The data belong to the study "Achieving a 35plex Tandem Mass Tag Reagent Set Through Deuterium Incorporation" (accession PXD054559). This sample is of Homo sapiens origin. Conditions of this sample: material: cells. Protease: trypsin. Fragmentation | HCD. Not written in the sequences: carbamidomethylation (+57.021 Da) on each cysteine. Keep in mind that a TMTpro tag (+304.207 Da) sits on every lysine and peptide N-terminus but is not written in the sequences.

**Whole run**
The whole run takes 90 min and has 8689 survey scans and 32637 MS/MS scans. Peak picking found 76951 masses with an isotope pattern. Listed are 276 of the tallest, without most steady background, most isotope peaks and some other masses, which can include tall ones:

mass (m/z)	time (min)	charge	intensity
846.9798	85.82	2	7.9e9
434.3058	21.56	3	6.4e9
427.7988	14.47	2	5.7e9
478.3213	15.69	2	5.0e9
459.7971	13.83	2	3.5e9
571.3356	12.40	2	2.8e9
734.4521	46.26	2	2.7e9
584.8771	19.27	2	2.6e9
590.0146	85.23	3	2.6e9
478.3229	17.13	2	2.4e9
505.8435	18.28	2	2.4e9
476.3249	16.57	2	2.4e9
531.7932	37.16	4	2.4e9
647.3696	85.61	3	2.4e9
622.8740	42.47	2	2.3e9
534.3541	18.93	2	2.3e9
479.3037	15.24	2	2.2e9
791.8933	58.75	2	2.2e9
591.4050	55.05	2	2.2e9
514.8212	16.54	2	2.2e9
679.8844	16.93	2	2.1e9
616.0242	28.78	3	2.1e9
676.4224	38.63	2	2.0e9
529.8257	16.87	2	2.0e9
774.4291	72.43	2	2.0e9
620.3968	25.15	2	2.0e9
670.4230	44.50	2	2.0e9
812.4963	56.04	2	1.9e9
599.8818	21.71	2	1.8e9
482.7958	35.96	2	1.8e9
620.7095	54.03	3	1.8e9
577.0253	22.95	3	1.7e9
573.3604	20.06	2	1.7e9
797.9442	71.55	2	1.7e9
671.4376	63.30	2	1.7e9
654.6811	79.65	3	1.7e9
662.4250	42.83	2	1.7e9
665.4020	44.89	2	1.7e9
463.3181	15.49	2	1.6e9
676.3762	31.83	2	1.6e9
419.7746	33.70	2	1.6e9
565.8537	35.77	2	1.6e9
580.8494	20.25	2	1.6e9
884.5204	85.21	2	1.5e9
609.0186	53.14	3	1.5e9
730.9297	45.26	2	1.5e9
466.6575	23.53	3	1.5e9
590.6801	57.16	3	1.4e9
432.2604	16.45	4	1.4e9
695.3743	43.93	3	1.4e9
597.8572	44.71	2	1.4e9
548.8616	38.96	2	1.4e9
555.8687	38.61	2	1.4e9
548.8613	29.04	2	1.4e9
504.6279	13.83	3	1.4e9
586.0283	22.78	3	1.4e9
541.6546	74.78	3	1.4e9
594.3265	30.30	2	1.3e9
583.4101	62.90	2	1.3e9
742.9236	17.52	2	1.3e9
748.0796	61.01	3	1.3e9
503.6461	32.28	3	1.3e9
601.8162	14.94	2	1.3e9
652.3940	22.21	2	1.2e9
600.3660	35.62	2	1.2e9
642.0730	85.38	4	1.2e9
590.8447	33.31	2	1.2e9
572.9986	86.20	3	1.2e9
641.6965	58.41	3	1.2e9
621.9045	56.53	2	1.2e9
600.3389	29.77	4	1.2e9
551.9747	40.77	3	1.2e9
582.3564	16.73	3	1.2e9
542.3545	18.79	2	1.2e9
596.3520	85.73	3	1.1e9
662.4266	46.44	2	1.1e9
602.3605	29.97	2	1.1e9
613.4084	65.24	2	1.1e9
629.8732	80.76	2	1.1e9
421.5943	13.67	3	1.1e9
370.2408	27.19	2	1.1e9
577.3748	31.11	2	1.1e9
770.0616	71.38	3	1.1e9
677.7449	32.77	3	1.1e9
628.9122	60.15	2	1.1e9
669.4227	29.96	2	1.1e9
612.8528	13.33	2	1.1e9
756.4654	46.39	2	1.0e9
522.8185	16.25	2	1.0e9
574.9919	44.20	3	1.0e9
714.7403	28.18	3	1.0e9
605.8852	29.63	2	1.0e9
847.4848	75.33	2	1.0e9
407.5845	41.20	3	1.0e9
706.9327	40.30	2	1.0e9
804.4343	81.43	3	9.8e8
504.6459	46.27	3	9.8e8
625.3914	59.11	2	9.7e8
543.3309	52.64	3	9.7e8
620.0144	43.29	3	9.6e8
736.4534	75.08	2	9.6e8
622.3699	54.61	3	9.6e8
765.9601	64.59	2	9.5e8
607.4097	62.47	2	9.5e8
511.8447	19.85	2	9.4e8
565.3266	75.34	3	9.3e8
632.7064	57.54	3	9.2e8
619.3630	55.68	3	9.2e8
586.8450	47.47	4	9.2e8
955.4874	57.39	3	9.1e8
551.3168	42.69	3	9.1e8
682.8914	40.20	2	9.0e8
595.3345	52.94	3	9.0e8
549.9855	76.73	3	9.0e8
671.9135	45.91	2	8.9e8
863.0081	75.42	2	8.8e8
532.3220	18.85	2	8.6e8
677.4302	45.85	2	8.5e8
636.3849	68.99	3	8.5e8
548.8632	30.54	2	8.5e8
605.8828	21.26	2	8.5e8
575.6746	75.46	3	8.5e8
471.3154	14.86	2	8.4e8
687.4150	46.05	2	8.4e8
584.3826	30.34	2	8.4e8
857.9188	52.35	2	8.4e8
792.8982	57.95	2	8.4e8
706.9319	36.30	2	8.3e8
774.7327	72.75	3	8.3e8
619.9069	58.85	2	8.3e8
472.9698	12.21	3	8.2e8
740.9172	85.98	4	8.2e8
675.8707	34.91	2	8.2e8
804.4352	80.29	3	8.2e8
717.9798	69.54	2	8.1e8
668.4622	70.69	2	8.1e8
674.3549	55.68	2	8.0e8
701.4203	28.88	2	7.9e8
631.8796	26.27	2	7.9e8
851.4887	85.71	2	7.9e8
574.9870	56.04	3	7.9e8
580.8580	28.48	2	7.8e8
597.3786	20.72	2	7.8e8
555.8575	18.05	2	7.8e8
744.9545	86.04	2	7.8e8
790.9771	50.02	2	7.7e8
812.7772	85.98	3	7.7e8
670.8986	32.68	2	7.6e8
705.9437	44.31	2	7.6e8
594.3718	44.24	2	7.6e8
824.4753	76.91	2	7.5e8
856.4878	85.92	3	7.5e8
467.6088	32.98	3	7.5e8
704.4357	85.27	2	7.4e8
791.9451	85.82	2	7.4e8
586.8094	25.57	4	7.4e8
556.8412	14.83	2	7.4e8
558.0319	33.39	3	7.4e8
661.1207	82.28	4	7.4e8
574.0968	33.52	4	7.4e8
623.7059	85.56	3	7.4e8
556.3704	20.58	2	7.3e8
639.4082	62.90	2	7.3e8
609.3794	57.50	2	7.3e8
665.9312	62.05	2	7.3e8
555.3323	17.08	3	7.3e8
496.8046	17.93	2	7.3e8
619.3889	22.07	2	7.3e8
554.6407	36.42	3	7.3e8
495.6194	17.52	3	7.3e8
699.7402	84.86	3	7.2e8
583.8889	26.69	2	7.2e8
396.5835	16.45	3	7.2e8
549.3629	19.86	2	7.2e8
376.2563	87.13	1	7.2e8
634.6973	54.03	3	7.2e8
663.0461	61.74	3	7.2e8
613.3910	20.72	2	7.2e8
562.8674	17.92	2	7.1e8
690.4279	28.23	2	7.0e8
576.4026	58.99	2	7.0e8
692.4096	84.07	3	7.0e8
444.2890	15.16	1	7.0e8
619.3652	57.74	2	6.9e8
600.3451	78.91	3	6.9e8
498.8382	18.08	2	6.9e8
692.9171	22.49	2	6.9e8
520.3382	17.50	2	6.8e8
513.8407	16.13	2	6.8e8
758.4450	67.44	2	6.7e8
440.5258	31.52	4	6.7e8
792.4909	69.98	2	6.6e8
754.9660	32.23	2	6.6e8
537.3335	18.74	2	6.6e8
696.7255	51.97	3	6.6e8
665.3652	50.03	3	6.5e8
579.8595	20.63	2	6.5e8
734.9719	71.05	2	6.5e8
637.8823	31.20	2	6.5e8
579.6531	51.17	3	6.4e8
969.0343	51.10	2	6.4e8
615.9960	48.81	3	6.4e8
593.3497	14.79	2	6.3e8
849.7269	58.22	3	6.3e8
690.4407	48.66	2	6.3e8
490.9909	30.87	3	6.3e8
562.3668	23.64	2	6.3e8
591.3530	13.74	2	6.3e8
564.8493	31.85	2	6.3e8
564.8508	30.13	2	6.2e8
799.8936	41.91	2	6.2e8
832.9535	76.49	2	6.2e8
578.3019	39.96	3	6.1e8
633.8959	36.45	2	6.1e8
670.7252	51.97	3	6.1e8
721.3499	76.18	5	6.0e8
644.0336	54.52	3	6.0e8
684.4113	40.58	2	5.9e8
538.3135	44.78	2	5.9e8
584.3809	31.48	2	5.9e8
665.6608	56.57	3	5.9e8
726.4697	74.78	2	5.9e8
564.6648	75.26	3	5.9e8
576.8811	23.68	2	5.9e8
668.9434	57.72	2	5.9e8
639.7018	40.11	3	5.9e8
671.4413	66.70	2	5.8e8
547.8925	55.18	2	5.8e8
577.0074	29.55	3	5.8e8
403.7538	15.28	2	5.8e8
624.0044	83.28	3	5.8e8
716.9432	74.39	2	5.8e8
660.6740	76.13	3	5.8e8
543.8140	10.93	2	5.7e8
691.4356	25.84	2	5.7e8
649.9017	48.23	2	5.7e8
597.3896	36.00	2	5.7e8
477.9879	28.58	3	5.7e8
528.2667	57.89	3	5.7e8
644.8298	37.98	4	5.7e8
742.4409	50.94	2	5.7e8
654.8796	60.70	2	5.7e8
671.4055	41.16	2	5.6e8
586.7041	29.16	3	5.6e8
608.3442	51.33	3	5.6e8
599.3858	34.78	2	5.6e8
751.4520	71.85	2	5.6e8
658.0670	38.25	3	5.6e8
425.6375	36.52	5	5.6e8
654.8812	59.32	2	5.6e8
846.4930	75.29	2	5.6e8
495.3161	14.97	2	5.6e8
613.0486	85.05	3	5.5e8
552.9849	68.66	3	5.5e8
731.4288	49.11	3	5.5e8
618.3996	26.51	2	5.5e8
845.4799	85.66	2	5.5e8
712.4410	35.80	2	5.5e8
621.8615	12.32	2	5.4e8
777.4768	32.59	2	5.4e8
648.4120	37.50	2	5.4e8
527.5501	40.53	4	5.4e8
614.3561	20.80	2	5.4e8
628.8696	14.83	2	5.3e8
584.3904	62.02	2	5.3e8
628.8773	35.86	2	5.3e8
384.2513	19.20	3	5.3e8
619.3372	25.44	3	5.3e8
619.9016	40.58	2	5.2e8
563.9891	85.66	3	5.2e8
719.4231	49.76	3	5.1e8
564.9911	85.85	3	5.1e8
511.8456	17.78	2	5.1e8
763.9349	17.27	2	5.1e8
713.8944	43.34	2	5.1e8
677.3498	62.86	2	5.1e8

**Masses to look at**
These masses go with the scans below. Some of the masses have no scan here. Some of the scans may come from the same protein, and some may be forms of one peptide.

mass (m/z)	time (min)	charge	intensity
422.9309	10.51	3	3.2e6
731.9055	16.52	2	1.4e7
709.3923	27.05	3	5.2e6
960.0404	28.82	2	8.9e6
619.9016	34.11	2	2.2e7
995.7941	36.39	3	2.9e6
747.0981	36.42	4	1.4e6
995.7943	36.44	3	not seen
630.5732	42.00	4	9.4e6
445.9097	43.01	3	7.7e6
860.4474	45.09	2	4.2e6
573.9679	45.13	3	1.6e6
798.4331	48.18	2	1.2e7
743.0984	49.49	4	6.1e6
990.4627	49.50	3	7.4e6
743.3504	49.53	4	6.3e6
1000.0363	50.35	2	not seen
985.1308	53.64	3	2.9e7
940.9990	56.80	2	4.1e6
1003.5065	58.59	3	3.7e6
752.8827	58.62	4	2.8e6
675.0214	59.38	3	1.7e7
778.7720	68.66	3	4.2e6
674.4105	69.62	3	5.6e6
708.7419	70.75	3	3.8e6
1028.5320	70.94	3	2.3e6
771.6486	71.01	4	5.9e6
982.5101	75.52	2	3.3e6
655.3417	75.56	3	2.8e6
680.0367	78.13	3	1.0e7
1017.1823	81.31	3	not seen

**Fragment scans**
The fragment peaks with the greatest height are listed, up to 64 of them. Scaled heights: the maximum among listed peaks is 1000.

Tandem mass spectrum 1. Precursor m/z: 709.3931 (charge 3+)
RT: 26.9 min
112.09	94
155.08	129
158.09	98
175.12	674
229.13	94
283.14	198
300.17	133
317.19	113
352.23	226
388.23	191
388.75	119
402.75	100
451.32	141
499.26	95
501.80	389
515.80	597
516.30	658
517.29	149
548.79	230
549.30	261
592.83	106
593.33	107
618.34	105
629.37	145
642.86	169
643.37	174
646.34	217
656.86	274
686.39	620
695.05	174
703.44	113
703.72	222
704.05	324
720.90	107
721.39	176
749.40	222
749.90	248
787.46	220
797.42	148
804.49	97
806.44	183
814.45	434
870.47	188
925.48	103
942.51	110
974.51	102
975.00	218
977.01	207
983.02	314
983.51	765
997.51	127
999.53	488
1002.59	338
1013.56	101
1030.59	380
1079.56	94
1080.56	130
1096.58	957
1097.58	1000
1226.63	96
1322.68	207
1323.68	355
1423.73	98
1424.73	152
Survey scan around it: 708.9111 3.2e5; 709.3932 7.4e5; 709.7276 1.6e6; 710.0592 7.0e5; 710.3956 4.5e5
Explained peaks:
immonium R-NH3: 112.09
internal PG: 155.08
y1-NH3: 158.09
y1: 175.12
y2-NH3: 229.13
internal PGQ: 283.14
y3-NH3: 300.17
y3: 317.19
b3++: 352.23
y4: 388.23
b4++: 402.75
y5-NH3: 499.26
b6++: 515.80
b6++ iso1: 516.30
y11++: 548.79
y11++ iso1: 549.30
b8++: 592.83
b8++ iso1: 593.33
y6: 629.37
b9++: 656.86
y7: 686.39
b3: 703.44
prec-NH3+++: 703.72
prec-NH3+++ iso1: 704.05
b10++: 720.90
b10++ iso1: 721.39
b11++: 749.40
b11++ iso1: 749.90
b4-NH3: 787.46
y8-NH3: 797.42
b4: 804.49
y8: 814.45
y9-NH3: 925.48
y9: 942.51
y10: 999.53
a6: 1002.59
b6-NH3: 1013.56
b6: 1030.59
y11-NH3: 1079.56
y11: 1096.58
y11 iso1: 1097.58
y13: 1322.68
y14: 1423.73
y14 iso1: 1424.73
Hits:
#1 RLETPEPGQQGLQAAAR: near certain, 99%

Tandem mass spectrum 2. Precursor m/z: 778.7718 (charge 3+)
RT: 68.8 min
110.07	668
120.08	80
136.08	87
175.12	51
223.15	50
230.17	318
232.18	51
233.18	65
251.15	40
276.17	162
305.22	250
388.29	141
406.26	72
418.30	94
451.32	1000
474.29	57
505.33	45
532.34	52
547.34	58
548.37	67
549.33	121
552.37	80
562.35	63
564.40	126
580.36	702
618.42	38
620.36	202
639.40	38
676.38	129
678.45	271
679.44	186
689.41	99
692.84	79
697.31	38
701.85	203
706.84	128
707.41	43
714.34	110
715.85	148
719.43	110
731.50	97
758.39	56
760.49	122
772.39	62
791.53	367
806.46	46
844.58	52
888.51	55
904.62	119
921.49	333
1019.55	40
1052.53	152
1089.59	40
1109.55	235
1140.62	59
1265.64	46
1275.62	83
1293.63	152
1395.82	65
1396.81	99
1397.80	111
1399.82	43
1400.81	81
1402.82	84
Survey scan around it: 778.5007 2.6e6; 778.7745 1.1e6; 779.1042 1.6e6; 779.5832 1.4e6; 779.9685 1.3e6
Explained peaks:
immonium H: 110.07
internal HI-CO: 223.15
internal HI: 251.15
whole tag: 305.22
b1: 406.26
y1: 451.32
b2: 505.33
y2: 564.40
b3: 620.36
y3: 678.45
b11-H2O++: 706.84
y10++: 707.41
b11++: 715.85
b4: 719.43
b12++: 772.39
y4: 791.53
b5: 806.46
y5: 904.62
b6: 921.49
b7: 1052.53
b8: 1109.55
a10: 1265.64
b10-H2O: 1275.62
b10: 1293.63
y10-H2O: 1395.82
y10-H2O iso1: 1396.81
Hits:
#1 TVDVSDMGPSHIINIK: near certain, 99%

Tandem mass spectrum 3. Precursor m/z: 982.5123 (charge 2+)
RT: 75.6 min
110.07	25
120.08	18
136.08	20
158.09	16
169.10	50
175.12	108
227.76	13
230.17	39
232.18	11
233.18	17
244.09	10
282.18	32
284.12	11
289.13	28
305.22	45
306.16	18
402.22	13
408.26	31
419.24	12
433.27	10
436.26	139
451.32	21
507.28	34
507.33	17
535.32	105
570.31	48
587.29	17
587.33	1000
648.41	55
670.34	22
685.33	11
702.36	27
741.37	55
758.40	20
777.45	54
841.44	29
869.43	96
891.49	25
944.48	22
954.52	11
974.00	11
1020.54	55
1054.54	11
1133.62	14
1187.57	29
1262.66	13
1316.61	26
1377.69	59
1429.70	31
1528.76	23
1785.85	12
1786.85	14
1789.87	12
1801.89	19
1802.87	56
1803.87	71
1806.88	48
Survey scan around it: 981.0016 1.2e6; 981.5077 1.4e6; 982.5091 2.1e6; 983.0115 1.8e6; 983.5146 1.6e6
Explained peaks:
y1-NH3: 158.09
internal PA: 169.10
y1: 175.12
internal EN: 244.09
internal PAI: 282.18
internal DPA: 284.12
y2-NH3: 289.13
whole tag: 305.22
y2: 306.16
y3-NH3: 402.22
a1: 408.26
y3: 419.24
b1: 436.26
a2: 507.33
b2: 535.32
y5-NH3: 570.31
y5: 587.33
b3: 648.41
y6-NH3: 685.33
y6: 702.36
b4: 777.45
b5: 891.49
y8: 944.48
prec-NH3++: 974.00
b6: 1020.54
b7: 1133.62
y10: 1187.57
b8: 1262.66
y11: 1316.61
b9: 1377.69
y12: 1429.70
y13: 1528.76
Hits:
#1 MVIENELEDPAIMR: near certain, 99%

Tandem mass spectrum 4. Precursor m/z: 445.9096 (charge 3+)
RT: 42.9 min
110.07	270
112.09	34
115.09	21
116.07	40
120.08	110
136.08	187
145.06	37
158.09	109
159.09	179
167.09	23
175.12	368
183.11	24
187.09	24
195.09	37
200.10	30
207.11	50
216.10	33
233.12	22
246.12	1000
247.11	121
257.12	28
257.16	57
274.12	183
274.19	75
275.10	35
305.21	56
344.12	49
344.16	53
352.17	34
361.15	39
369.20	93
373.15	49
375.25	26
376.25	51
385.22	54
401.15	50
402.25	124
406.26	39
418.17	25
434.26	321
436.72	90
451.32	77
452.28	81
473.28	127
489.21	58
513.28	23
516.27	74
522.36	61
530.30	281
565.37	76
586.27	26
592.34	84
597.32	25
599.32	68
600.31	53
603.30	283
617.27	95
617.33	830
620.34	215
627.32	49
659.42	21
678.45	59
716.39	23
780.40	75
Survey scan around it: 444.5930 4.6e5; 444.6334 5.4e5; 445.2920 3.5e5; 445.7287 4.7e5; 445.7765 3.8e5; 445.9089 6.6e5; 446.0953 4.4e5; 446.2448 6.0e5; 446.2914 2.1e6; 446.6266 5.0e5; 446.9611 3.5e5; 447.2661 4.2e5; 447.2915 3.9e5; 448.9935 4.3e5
Explained peaks:
immonium H: 110.07
immonium R-NH3: 112.09
immonium F: 120.08
y1-NH3: 158.09
immonium W: 159.09
y1: 175.12
whole tag: 305.21
y3-NH3: 352.17
y3: 369.20
a1: 406.26
b1: 434.26
y4: 516.27
y5-NH3: 586.27
a2: 592.34
y5: 603.30
b2: 620.34
Hits:
#1 EWISFGHR: toss-up, 50%
#2 EWLSFGHR: toss-up, 50%
The I/L forms fit the peaks equally well.

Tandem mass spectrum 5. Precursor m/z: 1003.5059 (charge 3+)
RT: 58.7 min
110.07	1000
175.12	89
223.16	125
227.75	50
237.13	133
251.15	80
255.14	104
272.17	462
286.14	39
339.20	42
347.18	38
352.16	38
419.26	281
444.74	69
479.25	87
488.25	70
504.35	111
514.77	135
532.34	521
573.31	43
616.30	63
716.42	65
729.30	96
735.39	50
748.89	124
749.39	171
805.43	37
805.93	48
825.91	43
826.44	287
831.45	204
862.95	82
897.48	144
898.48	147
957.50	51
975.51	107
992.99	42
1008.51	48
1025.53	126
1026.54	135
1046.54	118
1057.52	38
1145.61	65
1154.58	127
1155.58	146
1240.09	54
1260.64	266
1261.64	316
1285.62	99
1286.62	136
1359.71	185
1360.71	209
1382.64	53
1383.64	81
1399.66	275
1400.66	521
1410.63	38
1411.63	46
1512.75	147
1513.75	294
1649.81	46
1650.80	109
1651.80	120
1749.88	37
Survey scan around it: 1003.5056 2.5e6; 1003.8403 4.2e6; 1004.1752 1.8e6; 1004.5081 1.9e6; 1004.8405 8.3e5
Explained peaks:
immonium H: 110.07
y1: 175.12
internal HI-CO: 223.16
internal VH: 237.13
internal HI: 251.15
y2-NH3: 255.14
y2: 272.17
internal AVD: 286.14
internal PIQ: 339.20
internal DVH: 352.16
b1: 419.26
y4: 488.25
a2: 504.35
b2: 532.34
y5: 616.30
b4: 716.42
b12++: 748.89
b12++ iso1: 749.39
b13++: 805.43
b13++ iso1: 805.93
y7: 826.44
b5: 831.45
y8: 897.48
y8 iso1: 898.48
b7-H2O: 957.50
b7: 975.51
y9-NH3: 1008.51
y9: 1025.53
y9 iso1: 1026.54
b8: 1046.54
b9: 1145.61
y10: 1154.58
y10 iso1: 1155.58
b10: 1260.64
b10 iso1: 1261.64
y11: 1285.62
y24-H2O++: 1286.62
b11: 1359.71
b11 iso1: 1360.71
y12-NH3: 1382.64
y12-NH3 iso1: 1383.64
y12: 1399.66
y13: 1512.75
y14: 1649.81
Hits:
#1 NLPSDGSAVDVHINMEQAPIQSEPR: near certain, 99%

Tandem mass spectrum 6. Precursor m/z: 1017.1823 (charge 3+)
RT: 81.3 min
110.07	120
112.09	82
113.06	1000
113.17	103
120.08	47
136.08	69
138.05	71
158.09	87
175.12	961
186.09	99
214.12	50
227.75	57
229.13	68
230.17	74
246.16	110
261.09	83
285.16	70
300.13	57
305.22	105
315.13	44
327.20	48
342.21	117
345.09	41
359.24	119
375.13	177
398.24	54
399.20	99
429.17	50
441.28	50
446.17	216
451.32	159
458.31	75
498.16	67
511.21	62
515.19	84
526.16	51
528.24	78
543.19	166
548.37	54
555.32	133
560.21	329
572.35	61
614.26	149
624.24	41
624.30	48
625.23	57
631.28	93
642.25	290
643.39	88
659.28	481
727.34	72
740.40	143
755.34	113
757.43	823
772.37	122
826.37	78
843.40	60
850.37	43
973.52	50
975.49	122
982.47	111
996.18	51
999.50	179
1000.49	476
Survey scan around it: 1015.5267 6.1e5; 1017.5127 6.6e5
Explained peaks: nothing assigned
Hits: not identified

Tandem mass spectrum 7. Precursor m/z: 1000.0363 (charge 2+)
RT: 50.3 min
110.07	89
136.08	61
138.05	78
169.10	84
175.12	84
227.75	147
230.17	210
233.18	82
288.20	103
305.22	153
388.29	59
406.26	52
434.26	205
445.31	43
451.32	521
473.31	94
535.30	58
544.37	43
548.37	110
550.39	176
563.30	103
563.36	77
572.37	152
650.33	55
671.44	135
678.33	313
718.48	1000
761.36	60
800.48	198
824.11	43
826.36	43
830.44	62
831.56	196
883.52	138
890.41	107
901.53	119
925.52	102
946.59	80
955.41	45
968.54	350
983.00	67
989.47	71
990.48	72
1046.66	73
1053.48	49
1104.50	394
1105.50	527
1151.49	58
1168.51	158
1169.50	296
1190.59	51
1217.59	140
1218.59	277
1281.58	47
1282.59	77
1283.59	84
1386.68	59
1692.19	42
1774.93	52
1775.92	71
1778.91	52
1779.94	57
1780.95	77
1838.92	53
Explained peaks:
whole tag: 305.22
a1: 406.26
b1: 434.26
y1: 451.32
a2: 535.30
y2: 550.39
b2: 563.30
a3: 650.33
b3: 678.33
y4: 718.48
b4-CH4SO: 761.36
y5: 831.56
b5-CH4SO: 890.41
y6: 946.59
b6-CH4SO: 989.47
b6-CH4SO iso1: 990.48
b6: 1053.48
b7-CH4SO: 1104.50
b7-CH4SO iso1: 1105.50
b7: 1168.51
b8-CH4SO: 1217.59
b8: 1281.58
Hits:
#1 EEDM[+15.9949]EVDIPAVK: near certain, 99%

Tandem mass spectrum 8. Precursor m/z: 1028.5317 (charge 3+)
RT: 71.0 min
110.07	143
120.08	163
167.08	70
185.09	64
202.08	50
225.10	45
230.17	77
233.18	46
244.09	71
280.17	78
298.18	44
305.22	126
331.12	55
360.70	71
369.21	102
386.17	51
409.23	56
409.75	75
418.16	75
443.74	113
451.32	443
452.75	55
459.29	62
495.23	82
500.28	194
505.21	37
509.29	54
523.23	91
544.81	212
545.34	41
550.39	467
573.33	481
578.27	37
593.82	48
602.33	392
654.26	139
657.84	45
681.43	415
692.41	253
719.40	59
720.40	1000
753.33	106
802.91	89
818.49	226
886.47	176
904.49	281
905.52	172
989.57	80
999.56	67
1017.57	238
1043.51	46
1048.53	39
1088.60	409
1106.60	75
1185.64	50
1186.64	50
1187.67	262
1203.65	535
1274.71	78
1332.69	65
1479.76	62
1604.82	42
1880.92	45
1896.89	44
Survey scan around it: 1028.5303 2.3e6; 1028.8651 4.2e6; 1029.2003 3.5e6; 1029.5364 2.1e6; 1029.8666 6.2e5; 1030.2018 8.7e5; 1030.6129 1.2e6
Explained peaks:
immonium H: 110.07
immonium F: 120.08
internal PS-H2O: 167.08
internal PS: 185.09
internal SN: 202.08
internal SH: 225.10
internal NE: 244.09
internal PSL-H2O: 280.17
internal PSL: 298.18
whole tag: 305.22
internal SNE: 331.12
internal PSLA: 369.21
internal PSNS: 386.17
y4++: 409.75
internal SSNE: 418.16
y1: 451.32
b2: 459.29
internal PSNSH: 523.23
a3: 545.34
y2: 550.39
b3: 573.33
y8-NH3++: 593.82
y8++: 602.33
internal PSNSHM: 654.26
y9-H2O++: 657.84
y3: 681.43
a4: 692.41
b4: 720.40
y4: 818.49
b6-H2O: 886.47
b6: 904.49
y5: 905.52
a7: 989.57
b7-H2O: 999.56
b7: 1017.57
b8: 1088.60
y7: 1106.60
y8-H2O: 1185.64
y8-H2O iso1: 1186.64
b9: 1187.67
y8: 1203.65
b10: 1274.71
y9: 1332.69
y10: 1479.76
b13: 1604.82
b15: 1880.92
Hits:
#1 PGNFPSLAVSSNEFEPSNSHMVK: near certain, 99%

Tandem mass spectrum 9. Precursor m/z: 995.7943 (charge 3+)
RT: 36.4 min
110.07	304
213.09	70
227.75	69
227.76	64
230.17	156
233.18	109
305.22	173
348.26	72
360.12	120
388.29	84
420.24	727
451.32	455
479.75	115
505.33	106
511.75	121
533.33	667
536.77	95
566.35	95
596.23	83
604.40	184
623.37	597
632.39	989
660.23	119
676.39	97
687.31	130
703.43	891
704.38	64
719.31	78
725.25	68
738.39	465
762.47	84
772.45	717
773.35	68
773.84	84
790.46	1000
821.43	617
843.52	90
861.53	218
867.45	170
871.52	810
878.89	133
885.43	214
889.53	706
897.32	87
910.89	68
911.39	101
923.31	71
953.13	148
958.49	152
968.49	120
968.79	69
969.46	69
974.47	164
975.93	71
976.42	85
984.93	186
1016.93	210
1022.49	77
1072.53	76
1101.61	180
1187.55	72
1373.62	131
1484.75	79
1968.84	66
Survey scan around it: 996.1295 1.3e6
Explained peaks:
immonium H: 110.07
internal PD: 213.09
whole tag: 305.22
internal PDM[+15.9949]: 360.12
b1: 420.24
y1: 451.32
y6-CH4SO++: 479.75
a2: 505.33
y6++: 511.75
b2: 533.33
y2: 566.35
a3: 604.40
y3: 623.37
b3: 632.39
internal PDM[+15.9949]QGD: 660.23
y10-CH4SO++: 687.31
b4: 703.43
y10++: 719.31
y4: 738.39
a5: 762.47
b5-H2O: 772.45
b5: 790.46
y5-CH4SO: 821.43
a6: 861.53
b6-H2O: 871.52
y5: 885.43
b6: 889.53
y6-CH4SO: 958.49
prec-CH4SO+++: 974.47
y6: 1022.49
y7-CH4SO: 1072.53
b8: 1101.61
y10-CH4SO: 1373.62
b12-CH4SO: 1484.75
Hits:
#1 DLVASVPDM[+15.9949]QGDGEDNHM[+15.9949]DGDK: near certain, 99%

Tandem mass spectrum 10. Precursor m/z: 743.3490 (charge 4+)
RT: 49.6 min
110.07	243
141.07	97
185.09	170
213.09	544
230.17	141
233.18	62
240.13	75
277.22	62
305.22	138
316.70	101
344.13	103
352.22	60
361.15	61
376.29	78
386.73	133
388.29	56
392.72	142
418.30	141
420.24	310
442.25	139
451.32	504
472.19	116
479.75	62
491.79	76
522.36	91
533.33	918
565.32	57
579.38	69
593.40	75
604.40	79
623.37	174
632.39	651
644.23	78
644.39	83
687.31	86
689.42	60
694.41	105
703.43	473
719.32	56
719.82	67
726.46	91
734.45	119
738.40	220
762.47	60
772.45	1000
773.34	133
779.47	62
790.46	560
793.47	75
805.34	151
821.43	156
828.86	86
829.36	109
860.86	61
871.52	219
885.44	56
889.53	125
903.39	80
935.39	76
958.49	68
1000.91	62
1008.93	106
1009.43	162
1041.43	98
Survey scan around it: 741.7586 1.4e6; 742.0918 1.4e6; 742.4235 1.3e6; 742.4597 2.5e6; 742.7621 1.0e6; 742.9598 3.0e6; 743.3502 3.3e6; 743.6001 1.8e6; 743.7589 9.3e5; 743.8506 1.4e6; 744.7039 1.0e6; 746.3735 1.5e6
Explained peaks:
immonium H: 110.07
internal PD-CO: 185.09
internal PD: 213.09
whole tag: 305.22
internal PDM: 344.13
b1: 420.24
y1: 451.32
internal PDMQ: 472.19
b2: 533.33
a3: 604.40
y3: 623.37
b3: 632.39
internal PDMQGD: 644.23
y10-CH4SO++: 687.31
b4: 703.43
y10++: 719.32
y10++ iso1: 719.82
y4: 738.40
a5: 762.47
b5-H2O: 772.45
y12-CH4SO++: 773.34
b5: 790.46
y12++: 805.34
y5-CH4SO: 821.43
y13-NH3++: 860.86
b6-H2O: 871.52
b6: 889.53
y6-CH4SO: 958.49
Hits:
#1 DLVASVPDMQGDGEDNHM[+15.9949]DGDK with an M+1 precursor: very likely, 85%
#2 DLVASVPDMQ[+0.9840]GDGEDNHM[+15.9949]DGDK: long shot, 10%
The extra dalton could be deamidation or an isotope peak.

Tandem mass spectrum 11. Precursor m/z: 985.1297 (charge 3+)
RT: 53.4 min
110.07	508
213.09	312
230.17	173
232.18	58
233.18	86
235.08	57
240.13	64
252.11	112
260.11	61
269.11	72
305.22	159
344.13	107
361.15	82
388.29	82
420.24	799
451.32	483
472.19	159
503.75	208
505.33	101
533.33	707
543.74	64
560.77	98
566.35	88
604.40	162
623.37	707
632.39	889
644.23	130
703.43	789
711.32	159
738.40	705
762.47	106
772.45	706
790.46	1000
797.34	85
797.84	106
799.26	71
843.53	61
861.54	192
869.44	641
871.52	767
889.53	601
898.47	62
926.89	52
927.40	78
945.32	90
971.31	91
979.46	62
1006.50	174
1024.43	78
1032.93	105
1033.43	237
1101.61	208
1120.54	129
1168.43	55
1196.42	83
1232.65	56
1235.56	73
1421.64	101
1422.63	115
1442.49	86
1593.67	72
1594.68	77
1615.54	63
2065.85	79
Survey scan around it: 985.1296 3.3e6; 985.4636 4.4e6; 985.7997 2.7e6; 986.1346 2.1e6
Against scan 9, this peptide measures about 31.99 Da lighter. Shared peaks include that scan's b4, b5, b6, b8, y1, y2, y3 and y4.
Explained peaks:
immonium H: 110.07
internal PD: 213.09
internal NH: 252.11
internal MQ: 260.11
internal HM: 269.11
whole tag: 305.22
internal PDM: 344.13
b1: 420.24
y1: 451.32
internal PDMQ: 472.19
y6++: 503.75
a2: 505.33
b2: 533.33
y7++: 560.77
y2: 566.35
a3: 604.40
y3: 623.37
b3: 632.39
internal PDMQGD: 644.23
b4: 703.43
y10++: 711.32
y4: 738.40
a5: 762.47
b5-H2O: 772.45
b5: 790.46
y12++: 797.34
y12++ iso1: 797.84
a6: 861.54
y5: 869.44
b6-H2O: 871.52
b6: 889.53
y14++: 926.89
y14++ iso1: 927.40
prec-NH3+++: 979.46
y6: 1006.50
y16-NH3++: 1024.43
y16++: 1032.93
y16++ iso1: 1033.43
b8: 1101.61
y7: 1120.54
b9: 1232.65
y8: 1235.56
y10: 1421.64
y10 iso1: 1422.63
y12: 1593.67
y12 iso1: 1594.68
Hits:
#1 DLVASVPDMQGDGEDNHMDGDK: near certain, 99%

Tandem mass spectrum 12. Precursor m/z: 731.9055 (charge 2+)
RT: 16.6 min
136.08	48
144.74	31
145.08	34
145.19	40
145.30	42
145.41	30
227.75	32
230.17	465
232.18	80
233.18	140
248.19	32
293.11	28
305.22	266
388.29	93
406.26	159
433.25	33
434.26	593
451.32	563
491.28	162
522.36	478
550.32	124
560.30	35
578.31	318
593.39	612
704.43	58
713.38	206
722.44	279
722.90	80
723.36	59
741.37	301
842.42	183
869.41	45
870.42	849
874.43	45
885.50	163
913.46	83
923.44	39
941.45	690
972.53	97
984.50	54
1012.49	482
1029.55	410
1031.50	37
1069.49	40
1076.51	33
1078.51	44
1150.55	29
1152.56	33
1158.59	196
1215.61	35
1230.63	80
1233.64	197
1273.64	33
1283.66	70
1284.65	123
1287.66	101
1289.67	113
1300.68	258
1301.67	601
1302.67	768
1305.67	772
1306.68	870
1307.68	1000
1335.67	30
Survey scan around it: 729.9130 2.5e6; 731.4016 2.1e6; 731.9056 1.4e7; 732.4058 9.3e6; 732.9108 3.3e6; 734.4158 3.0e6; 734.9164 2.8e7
Explained peaks:
immonium Y: 136.08
internal YE: 293.11
whole tag: 305.22
a1: 406.26
b1: 434.26
y1: 451.32
b2: 491.28
y2: 522.36
a3: 550.32
b3-H2O: 560.30
b3: 578.31
y3: 593.39
y4-H2O: 704.43
a4: 713.38
y4: 722.44
prec-H2O++: 722.90
b4-H2O: 723.36
b4: 741.37
a5: 842.42
b5: 870.42
y5: 885.50
a6: 913.46
b6-H2O: 923.44
b6: 941.45
y6: 972.53
a7: 984.50
b7: 1012.49
y7: 1029.55
Hits:
#1 EGSYEAAK: near certain, 99%

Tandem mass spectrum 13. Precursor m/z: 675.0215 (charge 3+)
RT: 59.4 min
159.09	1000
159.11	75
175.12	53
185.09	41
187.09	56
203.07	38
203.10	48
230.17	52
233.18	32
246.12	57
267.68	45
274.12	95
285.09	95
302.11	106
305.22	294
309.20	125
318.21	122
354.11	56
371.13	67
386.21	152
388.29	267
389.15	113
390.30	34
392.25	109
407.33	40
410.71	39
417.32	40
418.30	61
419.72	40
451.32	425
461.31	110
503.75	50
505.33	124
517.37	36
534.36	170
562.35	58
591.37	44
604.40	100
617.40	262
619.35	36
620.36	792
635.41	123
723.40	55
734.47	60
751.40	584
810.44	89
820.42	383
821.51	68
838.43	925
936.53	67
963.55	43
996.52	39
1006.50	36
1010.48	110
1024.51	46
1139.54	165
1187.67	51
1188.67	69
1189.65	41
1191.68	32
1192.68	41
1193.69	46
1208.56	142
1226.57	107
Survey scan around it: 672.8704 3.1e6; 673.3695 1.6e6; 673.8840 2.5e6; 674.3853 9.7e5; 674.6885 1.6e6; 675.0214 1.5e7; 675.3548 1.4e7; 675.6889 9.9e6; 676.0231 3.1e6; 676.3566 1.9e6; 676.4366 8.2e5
Explained peaks: nothing assigned
Hits: unidentified

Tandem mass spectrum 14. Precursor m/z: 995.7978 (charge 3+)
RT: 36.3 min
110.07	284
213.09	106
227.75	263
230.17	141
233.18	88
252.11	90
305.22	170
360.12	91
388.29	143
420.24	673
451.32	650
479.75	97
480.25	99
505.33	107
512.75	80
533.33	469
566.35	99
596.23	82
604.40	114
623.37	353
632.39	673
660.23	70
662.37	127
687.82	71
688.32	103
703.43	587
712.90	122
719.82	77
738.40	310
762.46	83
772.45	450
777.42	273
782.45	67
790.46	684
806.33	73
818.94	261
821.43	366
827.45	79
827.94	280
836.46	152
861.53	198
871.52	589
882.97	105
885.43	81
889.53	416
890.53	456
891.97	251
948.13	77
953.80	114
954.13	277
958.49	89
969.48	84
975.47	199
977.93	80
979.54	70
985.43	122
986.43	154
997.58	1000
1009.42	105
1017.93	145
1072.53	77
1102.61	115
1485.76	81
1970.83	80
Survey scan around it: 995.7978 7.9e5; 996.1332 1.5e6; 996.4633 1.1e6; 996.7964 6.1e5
Same precursor as scan 9 and at about the same time. Shared peaks include scan 9's b4, b5, b6, y1, y2, y3, y4 and y5.
Explained peaks:
immonium H: 110.07
internal PD: 213.09
internal NH: 252.11
whole tag: 305.22
internal PDM[+15.9949]: 360.12
b1: 420.24
y1: 451.32
a2: 505.33
b2: 533.33
y2: 566.35
a3: 604.40
y3: 623.37
b3: 632.39
internal PDM[+15.9949]QGD: 660.23
b4: 703.43
y4: 738.40
a5: 762.46
b5-H2O: 772.45
b5: 790.46
y5-CH4SO: 821.43
a6: 861.53
b6-H2O: 871.52
y5: 885.43
b6: 889.53
b6 iso1: 890.53
y6-CH4SO: 958.49
y7-CH4SO: 1072.53
Hits:
#1 DLVASVPDM[+15.9949]QGDGEDNHM[+15.9949]DGDK: near certain, 99%

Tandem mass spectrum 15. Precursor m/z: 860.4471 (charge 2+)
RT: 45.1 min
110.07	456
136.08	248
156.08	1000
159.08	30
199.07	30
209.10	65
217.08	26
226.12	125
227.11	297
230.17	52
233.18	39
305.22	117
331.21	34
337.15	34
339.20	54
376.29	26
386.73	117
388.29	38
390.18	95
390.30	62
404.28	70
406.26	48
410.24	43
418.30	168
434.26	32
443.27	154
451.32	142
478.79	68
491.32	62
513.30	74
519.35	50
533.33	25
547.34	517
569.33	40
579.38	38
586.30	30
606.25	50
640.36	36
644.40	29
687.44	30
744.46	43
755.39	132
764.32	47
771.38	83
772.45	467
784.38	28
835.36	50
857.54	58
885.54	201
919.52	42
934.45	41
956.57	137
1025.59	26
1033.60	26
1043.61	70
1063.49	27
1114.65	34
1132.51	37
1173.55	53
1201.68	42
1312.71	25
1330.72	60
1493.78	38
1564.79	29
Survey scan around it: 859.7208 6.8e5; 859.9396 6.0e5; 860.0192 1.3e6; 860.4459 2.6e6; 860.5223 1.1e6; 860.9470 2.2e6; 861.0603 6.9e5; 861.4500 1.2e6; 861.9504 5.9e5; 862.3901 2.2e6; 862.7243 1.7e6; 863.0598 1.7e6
Explained peaks:
immonium H: 110.07
immonium Y: 136.08
y1: 156.08
internal AS: 159.08
internal SE-H2O: 199.07
y2-H2O: 209.10
internal SE: 217.08
internal PQ: 226.12
y2: 227.11
whole tag: 305.22
internal PQI: 339.20
y3: 390.18
a1: 390.30
internal PQIA: 410.24
b1: 418.30
a2: 519.35
b2: 547.34
y5: 606.25
b3: 644.40
a4: 744.46
y7: 764.32
b4: 772.45
y8: 835.36
a5: 857.54
b5: 885.54
b6: 956.57
b7-H2O: 1025.59
b7: 1043.61
b8: 1114.65
y11: 1173.55
b9: 1201.68
b10-H2O: 1312.71
b10: 1330.72
b11: 1493.78
Hits:
#1 LEPQIASASEYAH: near certain, 99%

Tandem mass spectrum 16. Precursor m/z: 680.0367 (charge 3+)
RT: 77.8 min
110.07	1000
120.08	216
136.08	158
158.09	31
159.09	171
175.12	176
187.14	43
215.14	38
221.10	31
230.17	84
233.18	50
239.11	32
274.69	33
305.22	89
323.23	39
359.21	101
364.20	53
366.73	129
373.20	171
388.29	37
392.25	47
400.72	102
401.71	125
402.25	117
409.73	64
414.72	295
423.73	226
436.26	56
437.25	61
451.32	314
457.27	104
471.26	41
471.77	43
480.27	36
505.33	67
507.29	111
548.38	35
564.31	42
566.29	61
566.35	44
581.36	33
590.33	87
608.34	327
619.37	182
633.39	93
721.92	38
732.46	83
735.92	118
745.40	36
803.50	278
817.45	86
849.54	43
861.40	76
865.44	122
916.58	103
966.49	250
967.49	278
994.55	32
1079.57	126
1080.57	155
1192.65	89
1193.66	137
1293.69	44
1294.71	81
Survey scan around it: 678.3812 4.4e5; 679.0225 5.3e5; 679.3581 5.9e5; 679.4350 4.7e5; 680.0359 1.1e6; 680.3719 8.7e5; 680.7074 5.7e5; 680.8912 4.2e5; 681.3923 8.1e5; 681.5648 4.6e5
Explained peaks:
immonium H: 110.07
immonium Y: 136.08
y1-NH3: 158.09
y1: 175.12
internal TL-CO: 187.14
internal TL: 215.14
internal TH-H2O: 221.10
internal TH: 239.11
whole tag: 305.22
b4-H2O++: 364.20
b4++: 373.20
b5-H2O++: 414.72
b5++: 423.73
b1: 436.26
y3: 437.25
b6-H2O++: 471.26
b6-H2O++ iso1: 471.77
b6++: 480.27
b2: 507.29
y4: 566.29
b3-H2O: 590.33
b3: 608.34
b4: 745.40
y7: 865.44
y8: 966.49
y8 iso1: 967.49
y9: 1079.57
y9 iso1: 1080.57
y10: 1192.65
y11: 1293.69
Hits:
#1 MATHTLITGLEEYVR: near certain, 99%

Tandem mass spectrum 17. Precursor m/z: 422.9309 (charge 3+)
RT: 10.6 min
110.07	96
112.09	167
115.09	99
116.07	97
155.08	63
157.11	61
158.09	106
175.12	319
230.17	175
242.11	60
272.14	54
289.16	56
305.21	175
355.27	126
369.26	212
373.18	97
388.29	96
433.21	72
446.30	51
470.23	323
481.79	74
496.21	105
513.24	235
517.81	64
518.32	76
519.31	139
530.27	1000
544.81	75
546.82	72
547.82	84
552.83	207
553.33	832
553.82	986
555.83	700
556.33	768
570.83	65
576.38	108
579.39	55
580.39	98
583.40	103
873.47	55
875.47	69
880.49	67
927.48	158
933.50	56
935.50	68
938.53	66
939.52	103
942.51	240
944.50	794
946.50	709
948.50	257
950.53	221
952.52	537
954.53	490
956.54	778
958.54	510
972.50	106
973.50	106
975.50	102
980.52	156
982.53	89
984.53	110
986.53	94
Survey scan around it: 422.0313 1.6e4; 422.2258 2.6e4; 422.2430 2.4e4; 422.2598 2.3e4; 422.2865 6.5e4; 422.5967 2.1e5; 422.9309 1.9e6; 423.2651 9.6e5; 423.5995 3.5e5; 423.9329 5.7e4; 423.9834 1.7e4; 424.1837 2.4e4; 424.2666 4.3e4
Explained peaks:
immonium R-NH3: 112.09
y1-H2O: 157.11
y1-NH3: 158.09
y1: 175.12
y3-NH3: 272.14
y3: 289.16
whole tag: 305.21
b1++: 369.26
y5: 433.21
b3++: 446.30
y6-NH3: 513.24
b5++: 518.32
y6: 530.27
Hits:
#1 KPGSGGR: very likely, 95%

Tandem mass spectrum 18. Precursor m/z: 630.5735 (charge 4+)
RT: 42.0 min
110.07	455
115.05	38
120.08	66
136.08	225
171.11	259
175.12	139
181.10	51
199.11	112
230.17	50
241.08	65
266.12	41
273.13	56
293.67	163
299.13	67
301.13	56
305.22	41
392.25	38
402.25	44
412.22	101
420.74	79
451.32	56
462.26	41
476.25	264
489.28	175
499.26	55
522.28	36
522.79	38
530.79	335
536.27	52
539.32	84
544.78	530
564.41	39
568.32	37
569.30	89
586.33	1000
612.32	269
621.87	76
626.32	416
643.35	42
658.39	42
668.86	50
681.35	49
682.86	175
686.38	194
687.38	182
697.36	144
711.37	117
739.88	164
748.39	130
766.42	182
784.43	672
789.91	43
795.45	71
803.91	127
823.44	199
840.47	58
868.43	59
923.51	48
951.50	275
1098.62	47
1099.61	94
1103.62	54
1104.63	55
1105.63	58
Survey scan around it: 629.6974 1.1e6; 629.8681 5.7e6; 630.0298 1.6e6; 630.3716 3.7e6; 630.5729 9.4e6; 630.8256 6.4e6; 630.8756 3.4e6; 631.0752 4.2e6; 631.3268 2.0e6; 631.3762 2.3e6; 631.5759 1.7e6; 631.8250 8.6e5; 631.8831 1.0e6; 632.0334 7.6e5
Explained peaks:
immonium H: 110.07
internal GG: 115.05
immonium F: 120.08
immonium Y: 136.08
internal LG: 171.11
y1: 175.12
internal PT-H2O: 181.10
internal PT: 199.11
internal HQ: 266.12
internal HY-CO: 273.13
y5++: 293.67
internal PSN: 299.13
internal HY: 301.13
whole tag: 305.22
b1: 392.25
y3: 402.25
b4++: 412.22
b5++: 476.25
y4: 489.28
b11+++: 536.27
b2: 539.32
b6++: 544.78
y5-H2O: 568.32
y5-NH3: 569.30
y5: 586.33
b7++: 626.32
a3: 658.39
b8++: 682.86
b3: 686.38
y6: 687.38
b9++: 711.37
b10++: 739.88
y7-H2O: 766.42
y7: 784.43
b11++: 803.91
b4: 823.44
b12++: 868.43
a5: 923.51
b5: 951.50
Hits:
#1 SFFHQHYLGGQEPTPSNIR: near certain, 99%

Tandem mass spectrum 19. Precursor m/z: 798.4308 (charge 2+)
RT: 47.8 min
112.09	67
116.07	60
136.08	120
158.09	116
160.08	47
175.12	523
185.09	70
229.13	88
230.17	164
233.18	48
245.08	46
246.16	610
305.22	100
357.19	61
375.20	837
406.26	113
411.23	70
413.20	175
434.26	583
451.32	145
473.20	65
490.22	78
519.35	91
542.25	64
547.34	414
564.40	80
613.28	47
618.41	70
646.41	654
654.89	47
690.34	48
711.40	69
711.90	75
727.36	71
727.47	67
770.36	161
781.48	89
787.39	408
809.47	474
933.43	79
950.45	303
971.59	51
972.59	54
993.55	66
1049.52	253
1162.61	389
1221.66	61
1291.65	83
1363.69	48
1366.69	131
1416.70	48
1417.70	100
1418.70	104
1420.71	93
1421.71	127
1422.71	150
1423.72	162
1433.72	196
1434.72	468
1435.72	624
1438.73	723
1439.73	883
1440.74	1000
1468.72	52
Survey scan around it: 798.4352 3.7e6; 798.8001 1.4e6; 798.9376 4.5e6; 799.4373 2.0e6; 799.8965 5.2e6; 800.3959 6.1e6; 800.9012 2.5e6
Explained peaks:
immonium R-NH3: 112.09
immonium Y: 136.08
y1-NH3: 158.09
y1: 175.12
internal PS: 185.09
y2-NH3: 229.13
internal DE: 245.08
y2: 246.16
whole tag: 305.22
y3-H2O: 357.19
y3: 375.20
a1: 406.26
internal PSID: 413.20
b1: 434.26
y4-NH3: 473.20
y4: 490.22
a2: 519.35
internal PSIDE: 542.25
b2: 547.34
internal PSIDEA: 613.28
a3: 618.41
b3: 646.41
y6: 690.34
y7-NH3: 770.36
a4: 781.48
y7: 787.39
b4: 809.47
y8-NH3: 933.43
y8: 950.45
b6: 993.55
y9: 1049.52
y10: 1162.61
b8: 1221.66
Hits:
#1 EIVYPSIDEAR: near certain, 99%

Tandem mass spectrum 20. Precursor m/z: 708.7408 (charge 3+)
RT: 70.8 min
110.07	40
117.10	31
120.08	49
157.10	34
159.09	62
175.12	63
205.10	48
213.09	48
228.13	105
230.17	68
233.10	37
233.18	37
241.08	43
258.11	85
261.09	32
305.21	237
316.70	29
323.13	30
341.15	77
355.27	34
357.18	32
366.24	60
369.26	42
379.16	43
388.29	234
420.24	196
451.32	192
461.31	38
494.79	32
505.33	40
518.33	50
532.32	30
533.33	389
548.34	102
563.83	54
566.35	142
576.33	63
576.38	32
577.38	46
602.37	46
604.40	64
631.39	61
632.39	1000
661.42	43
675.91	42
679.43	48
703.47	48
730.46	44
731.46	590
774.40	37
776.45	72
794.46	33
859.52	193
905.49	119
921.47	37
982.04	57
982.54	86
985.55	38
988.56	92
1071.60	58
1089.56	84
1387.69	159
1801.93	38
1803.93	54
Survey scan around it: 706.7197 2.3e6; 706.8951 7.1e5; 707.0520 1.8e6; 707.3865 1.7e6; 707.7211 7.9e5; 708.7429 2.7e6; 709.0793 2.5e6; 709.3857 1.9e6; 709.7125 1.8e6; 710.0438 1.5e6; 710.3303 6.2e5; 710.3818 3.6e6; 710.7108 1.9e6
Explained peaks:
immonium F: 120.08
immonium W: 159.09
y1: 175.12
whole tag: 305.21
b1++: 369.26
b3++: 461.31
b4++: 518.33
b6++: 602.37
b7++: 675.91
y5: 774.40
y6: 921.47
y8: 1089.56
y11: 1387.69
Hits:
#1 KPSNPAFWWINR: very likely, 90%

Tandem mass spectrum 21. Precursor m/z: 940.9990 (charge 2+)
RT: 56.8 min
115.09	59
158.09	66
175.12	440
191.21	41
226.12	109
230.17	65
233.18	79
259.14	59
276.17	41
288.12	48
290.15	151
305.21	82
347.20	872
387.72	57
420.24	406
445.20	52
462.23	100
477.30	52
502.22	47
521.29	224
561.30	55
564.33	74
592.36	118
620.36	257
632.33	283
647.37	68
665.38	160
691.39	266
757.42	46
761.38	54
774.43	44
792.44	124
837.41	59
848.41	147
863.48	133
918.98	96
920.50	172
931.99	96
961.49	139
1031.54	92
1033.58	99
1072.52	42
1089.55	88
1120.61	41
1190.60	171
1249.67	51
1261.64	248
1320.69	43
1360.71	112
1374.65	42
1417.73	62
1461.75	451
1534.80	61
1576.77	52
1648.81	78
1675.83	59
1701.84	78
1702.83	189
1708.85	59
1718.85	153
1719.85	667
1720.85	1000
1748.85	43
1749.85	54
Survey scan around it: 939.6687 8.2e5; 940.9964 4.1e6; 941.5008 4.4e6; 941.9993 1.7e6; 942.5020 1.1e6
Explained peaks:
y1-NH3: 158.09
y1: 175.12
y2-NH3: 259.14
y2: 276.17
internal SEA: 288.12
whole tag: 305.21
y3: 347.20
b1: 420.24
y4-NH3: 445.20
y4: 462.23
b2: 521.29
y5: 561.30
a3: 592.36
b3: 620.36
y6: 632.33
b4: 691.39
y7: 761.38
b5-H2O: 774.43
b5: 792.44
y8: 848.41
b6: 920.50
prec-H2O++: 931.99
y9: 961.49
b7: 1033.58
y10-NH3: 1072.52
y10: 1089.55
b8: 1120.61
y11: 1190.60
b9: 1249.67
y12: 1261.64
b10: 1320.69
y13: 1360.71
y14: 1461.75
b12: 1534.80
Hits:
#1 DTVATQLSEAVDATR: near certain, 99%

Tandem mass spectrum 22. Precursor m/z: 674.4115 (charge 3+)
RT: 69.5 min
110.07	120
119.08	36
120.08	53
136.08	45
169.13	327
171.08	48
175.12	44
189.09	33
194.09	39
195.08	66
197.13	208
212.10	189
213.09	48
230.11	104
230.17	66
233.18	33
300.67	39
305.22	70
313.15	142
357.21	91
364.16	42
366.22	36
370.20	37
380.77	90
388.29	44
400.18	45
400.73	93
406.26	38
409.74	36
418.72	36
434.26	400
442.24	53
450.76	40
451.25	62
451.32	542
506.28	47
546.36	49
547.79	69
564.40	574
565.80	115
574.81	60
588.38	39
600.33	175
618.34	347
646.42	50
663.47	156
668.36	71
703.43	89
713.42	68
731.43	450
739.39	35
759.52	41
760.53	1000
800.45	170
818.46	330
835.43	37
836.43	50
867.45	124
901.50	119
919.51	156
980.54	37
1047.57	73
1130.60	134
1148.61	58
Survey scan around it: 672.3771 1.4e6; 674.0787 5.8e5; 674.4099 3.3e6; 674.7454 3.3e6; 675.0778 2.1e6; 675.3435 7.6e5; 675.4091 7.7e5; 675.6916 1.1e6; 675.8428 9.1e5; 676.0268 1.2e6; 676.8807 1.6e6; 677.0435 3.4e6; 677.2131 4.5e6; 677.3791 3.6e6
Explained peaks:
internal PV-CO: 169.13
internal ST-H2O: 171.08
internal ST: 189.09
internal PV: 197.13
internal TQ-H2O: 212.10
internal TQ: 230.11
whole tag: 305.22
y4++: 380.77
a1: 406.26
b1: 434.26
y1: 451.32
y2: 564.40
b3-H2O: 600.33
b3: 618.34
y3: 663.47
a4: 703.43
b4-H2O: 713.42
b4: 731.43
y4: 760.53
b5-H2O: 800.45
b5: 818.46
b6-H2O: 901.50
b6: 919.51
b7: 1047.57
b8-H2O: 1130.60
b8: 1148.61
Hits:
#1 EPSLSTQTLPVIK: near certain, 99%

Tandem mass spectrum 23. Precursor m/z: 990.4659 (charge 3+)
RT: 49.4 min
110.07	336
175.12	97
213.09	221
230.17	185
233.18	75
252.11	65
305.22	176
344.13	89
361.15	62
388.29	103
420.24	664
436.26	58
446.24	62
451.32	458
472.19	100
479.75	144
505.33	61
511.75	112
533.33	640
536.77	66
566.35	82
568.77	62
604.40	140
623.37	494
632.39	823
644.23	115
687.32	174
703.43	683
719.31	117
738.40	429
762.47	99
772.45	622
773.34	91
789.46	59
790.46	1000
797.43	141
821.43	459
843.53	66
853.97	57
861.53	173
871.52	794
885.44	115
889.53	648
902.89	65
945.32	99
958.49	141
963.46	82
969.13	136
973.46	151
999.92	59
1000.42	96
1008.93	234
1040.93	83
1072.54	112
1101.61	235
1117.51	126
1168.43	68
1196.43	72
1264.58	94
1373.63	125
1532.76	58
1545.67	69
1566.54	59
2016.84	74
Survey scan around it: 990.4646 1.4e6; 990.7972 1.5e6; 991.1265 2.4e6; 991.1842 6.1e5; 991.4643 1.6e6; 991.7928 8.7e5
Against scan 9, the neutral mass is about 15.99 Da lighter. The peaks in common include scan 9's b6, b8, y1, y2, y3, y4, y6++ and y10++.
Explained peaks:
immonium H: 110.07
internal PD: 213.09
internal NH: 252.11
whole tag: 305.22
internal PDM: 344.13
b1: 420.24
y1: 451.32
internal PDMQ: 472.19
y6-CH4SO++: 479.75
a2: 505.33
y6++: 511.75
b2: 533.33
y7-CH4SO++: 536.77
y2: 566.35
y7++: 568.77
a3: 604.40
y3: 623.37
b3: 632.39
internal PDMQGD: 644.23
y10-CH4SO++: 687.32
b4: 703.43
y10++: 719.31
y4: 738.40
a5: 762.47
b5-H2O: 772.45
b5: 790.46
y5-CH4SO: 821.43
a6: 861.53
b6-H2O: 871.52
b6: 889.53
y6-CH4SO: 958.49
prec-CH4SO+++: 969.13
y16-CH4SO++: 1008.93
y16++: 1040.93
y7-CH4SO: 1072.54
b8: 1101.61
y10-CH4SO: 1373.63
b12: 1532.76
y12-CH4SO: 1545.67
Hits:
#1 DLVASVPDMQGDGEDNHM[+15.9949]DGDK: near certain, 99%

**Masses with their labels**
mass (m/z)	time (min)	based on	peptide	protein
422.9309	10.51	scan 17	KPGSGGR	DRAP1
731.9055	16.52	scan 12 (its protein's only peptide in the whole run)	EGSYEAAK	NOTCH3 (or a close relative) (rests on one peptide)
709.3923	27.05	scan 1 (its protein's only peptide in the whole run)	RLETPEPGQQGLQAAAR	PIMREG (rests on one peptide)
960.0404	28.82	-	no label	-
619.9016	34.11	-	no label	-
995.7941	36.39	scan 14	DLVASVPDM[+15.9949]QGDGEDNHM[+15.9949]DGDK	DRAP1
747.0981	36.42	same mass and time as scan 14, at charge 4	DLVASVPDM[+15.9949]QGDGEDNHM[+15.9949]DGDK	DRAP1
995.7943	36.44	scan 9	DLVASVPDM[+15.9949]QGDGEDNHM[+15.9949]DGDK	DRAP1
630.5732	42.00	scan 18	SFFHQHYLGGQEPTPSNIR	BAG6
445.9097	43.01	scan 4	EWISFGHR (I or L uncertain)	MTMR1 (or a close relative)
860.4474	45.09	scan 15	LEPQIASASEYAH	PLIN3
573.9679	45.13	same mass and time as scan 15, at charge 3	LEPQIASASEYAH	PLIN3
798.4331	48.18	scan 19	EIVYPSIDEAR	MTMR1
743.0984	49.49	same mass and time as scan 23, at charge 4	DLVASVPDMQGDGEDNHM[+15.9949]DGDK	DRAP1
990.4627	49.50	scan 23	DLVASVPDMQGDGEDNHM[+15.9949]DGDK	DRAP1
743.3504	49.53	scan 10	DLVASVPDMQGDGEDNHM[+15.9949]DGDK with an M+1 precursor	DRAP1
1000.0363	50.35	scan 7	EEDM[+15.9949]EVDIPAVK	POLR3D
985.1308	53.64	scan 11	DLVASVPDMQGDGEDNHMDGDK	DRAP1
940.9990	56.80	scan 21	DTVATQLSEAVDATR	PLIN3
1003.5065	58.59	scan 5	NLPSDGSAVDVHINMEQAPIQSEPR	BAG6
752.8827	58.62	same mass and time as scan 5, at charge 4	NLPSDGSAVDVHINMEQAPIQSEPR	BAG6
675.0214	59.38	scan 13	no label	-
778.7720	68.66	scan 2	TVDVSDMGPSHIINIK	POLR3D
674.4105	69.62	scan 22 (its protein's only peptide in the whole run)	EPSLSTQTLPVIK	TTLL4 (rests on one peptide)
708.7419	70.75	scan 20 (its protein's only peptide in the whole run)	KPSNPAFWWINR	ACSM3 (rests on one peptide)
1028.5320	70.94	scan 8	PGNFPSLAVSSNEFEPSNSHMVK	SUZ12
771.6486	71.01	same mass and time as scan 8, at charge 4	PGNFPSLAVSSNEFEPSNSHMVK	SUZ12
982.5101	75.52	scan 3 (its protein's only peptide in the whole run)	MVIENELEDPAIMR	PATL1 (rests on one peptide)
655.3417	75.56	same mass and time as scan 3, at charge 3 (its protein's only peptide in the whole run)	MVIENELEDPAIMR	PATL1 (rests on one peptide)
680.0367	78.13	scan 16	MATHTLITGLEEYVR	BAG6
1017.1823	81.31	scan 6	no label	-

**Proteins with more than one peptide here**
- Scans 2 and 7: 2 peptides of DNA-directed RNA polymerase III subunit RPC4 (POLR3D, P05423). These scans cover residues 126-141 and 207-218 of its 398 residues.
- Scans 4 and 19: 2 peptides of Phosphatidylinositol-3-phosphate phosphatase MTMR1 (MTMR1, Q13613). These scans cover residues 389-399 and 473-480 of its 665 residues. 1 of the peptides could also come from a close relative.
- Scans 5, 16 and 18: 3 peptides of Large proline-rich protein BAG6 (BAG6, P46379). These scans cover residues 139-163 and 787-820 of its 1132 residues.
- Scans 9, 10, 11, 14, 17 and 23: 2 peptides of Dr1-associated corepressor (DRAP1, Q14919). These scans cover residues 85-106 and 113-119 of its 205 residues.
- Scans 15 and 21: 2 peptides of Perilipin-3 (PLIN3, O60664). These scans cover residues 85-97 and 141-155 of its 434 residues.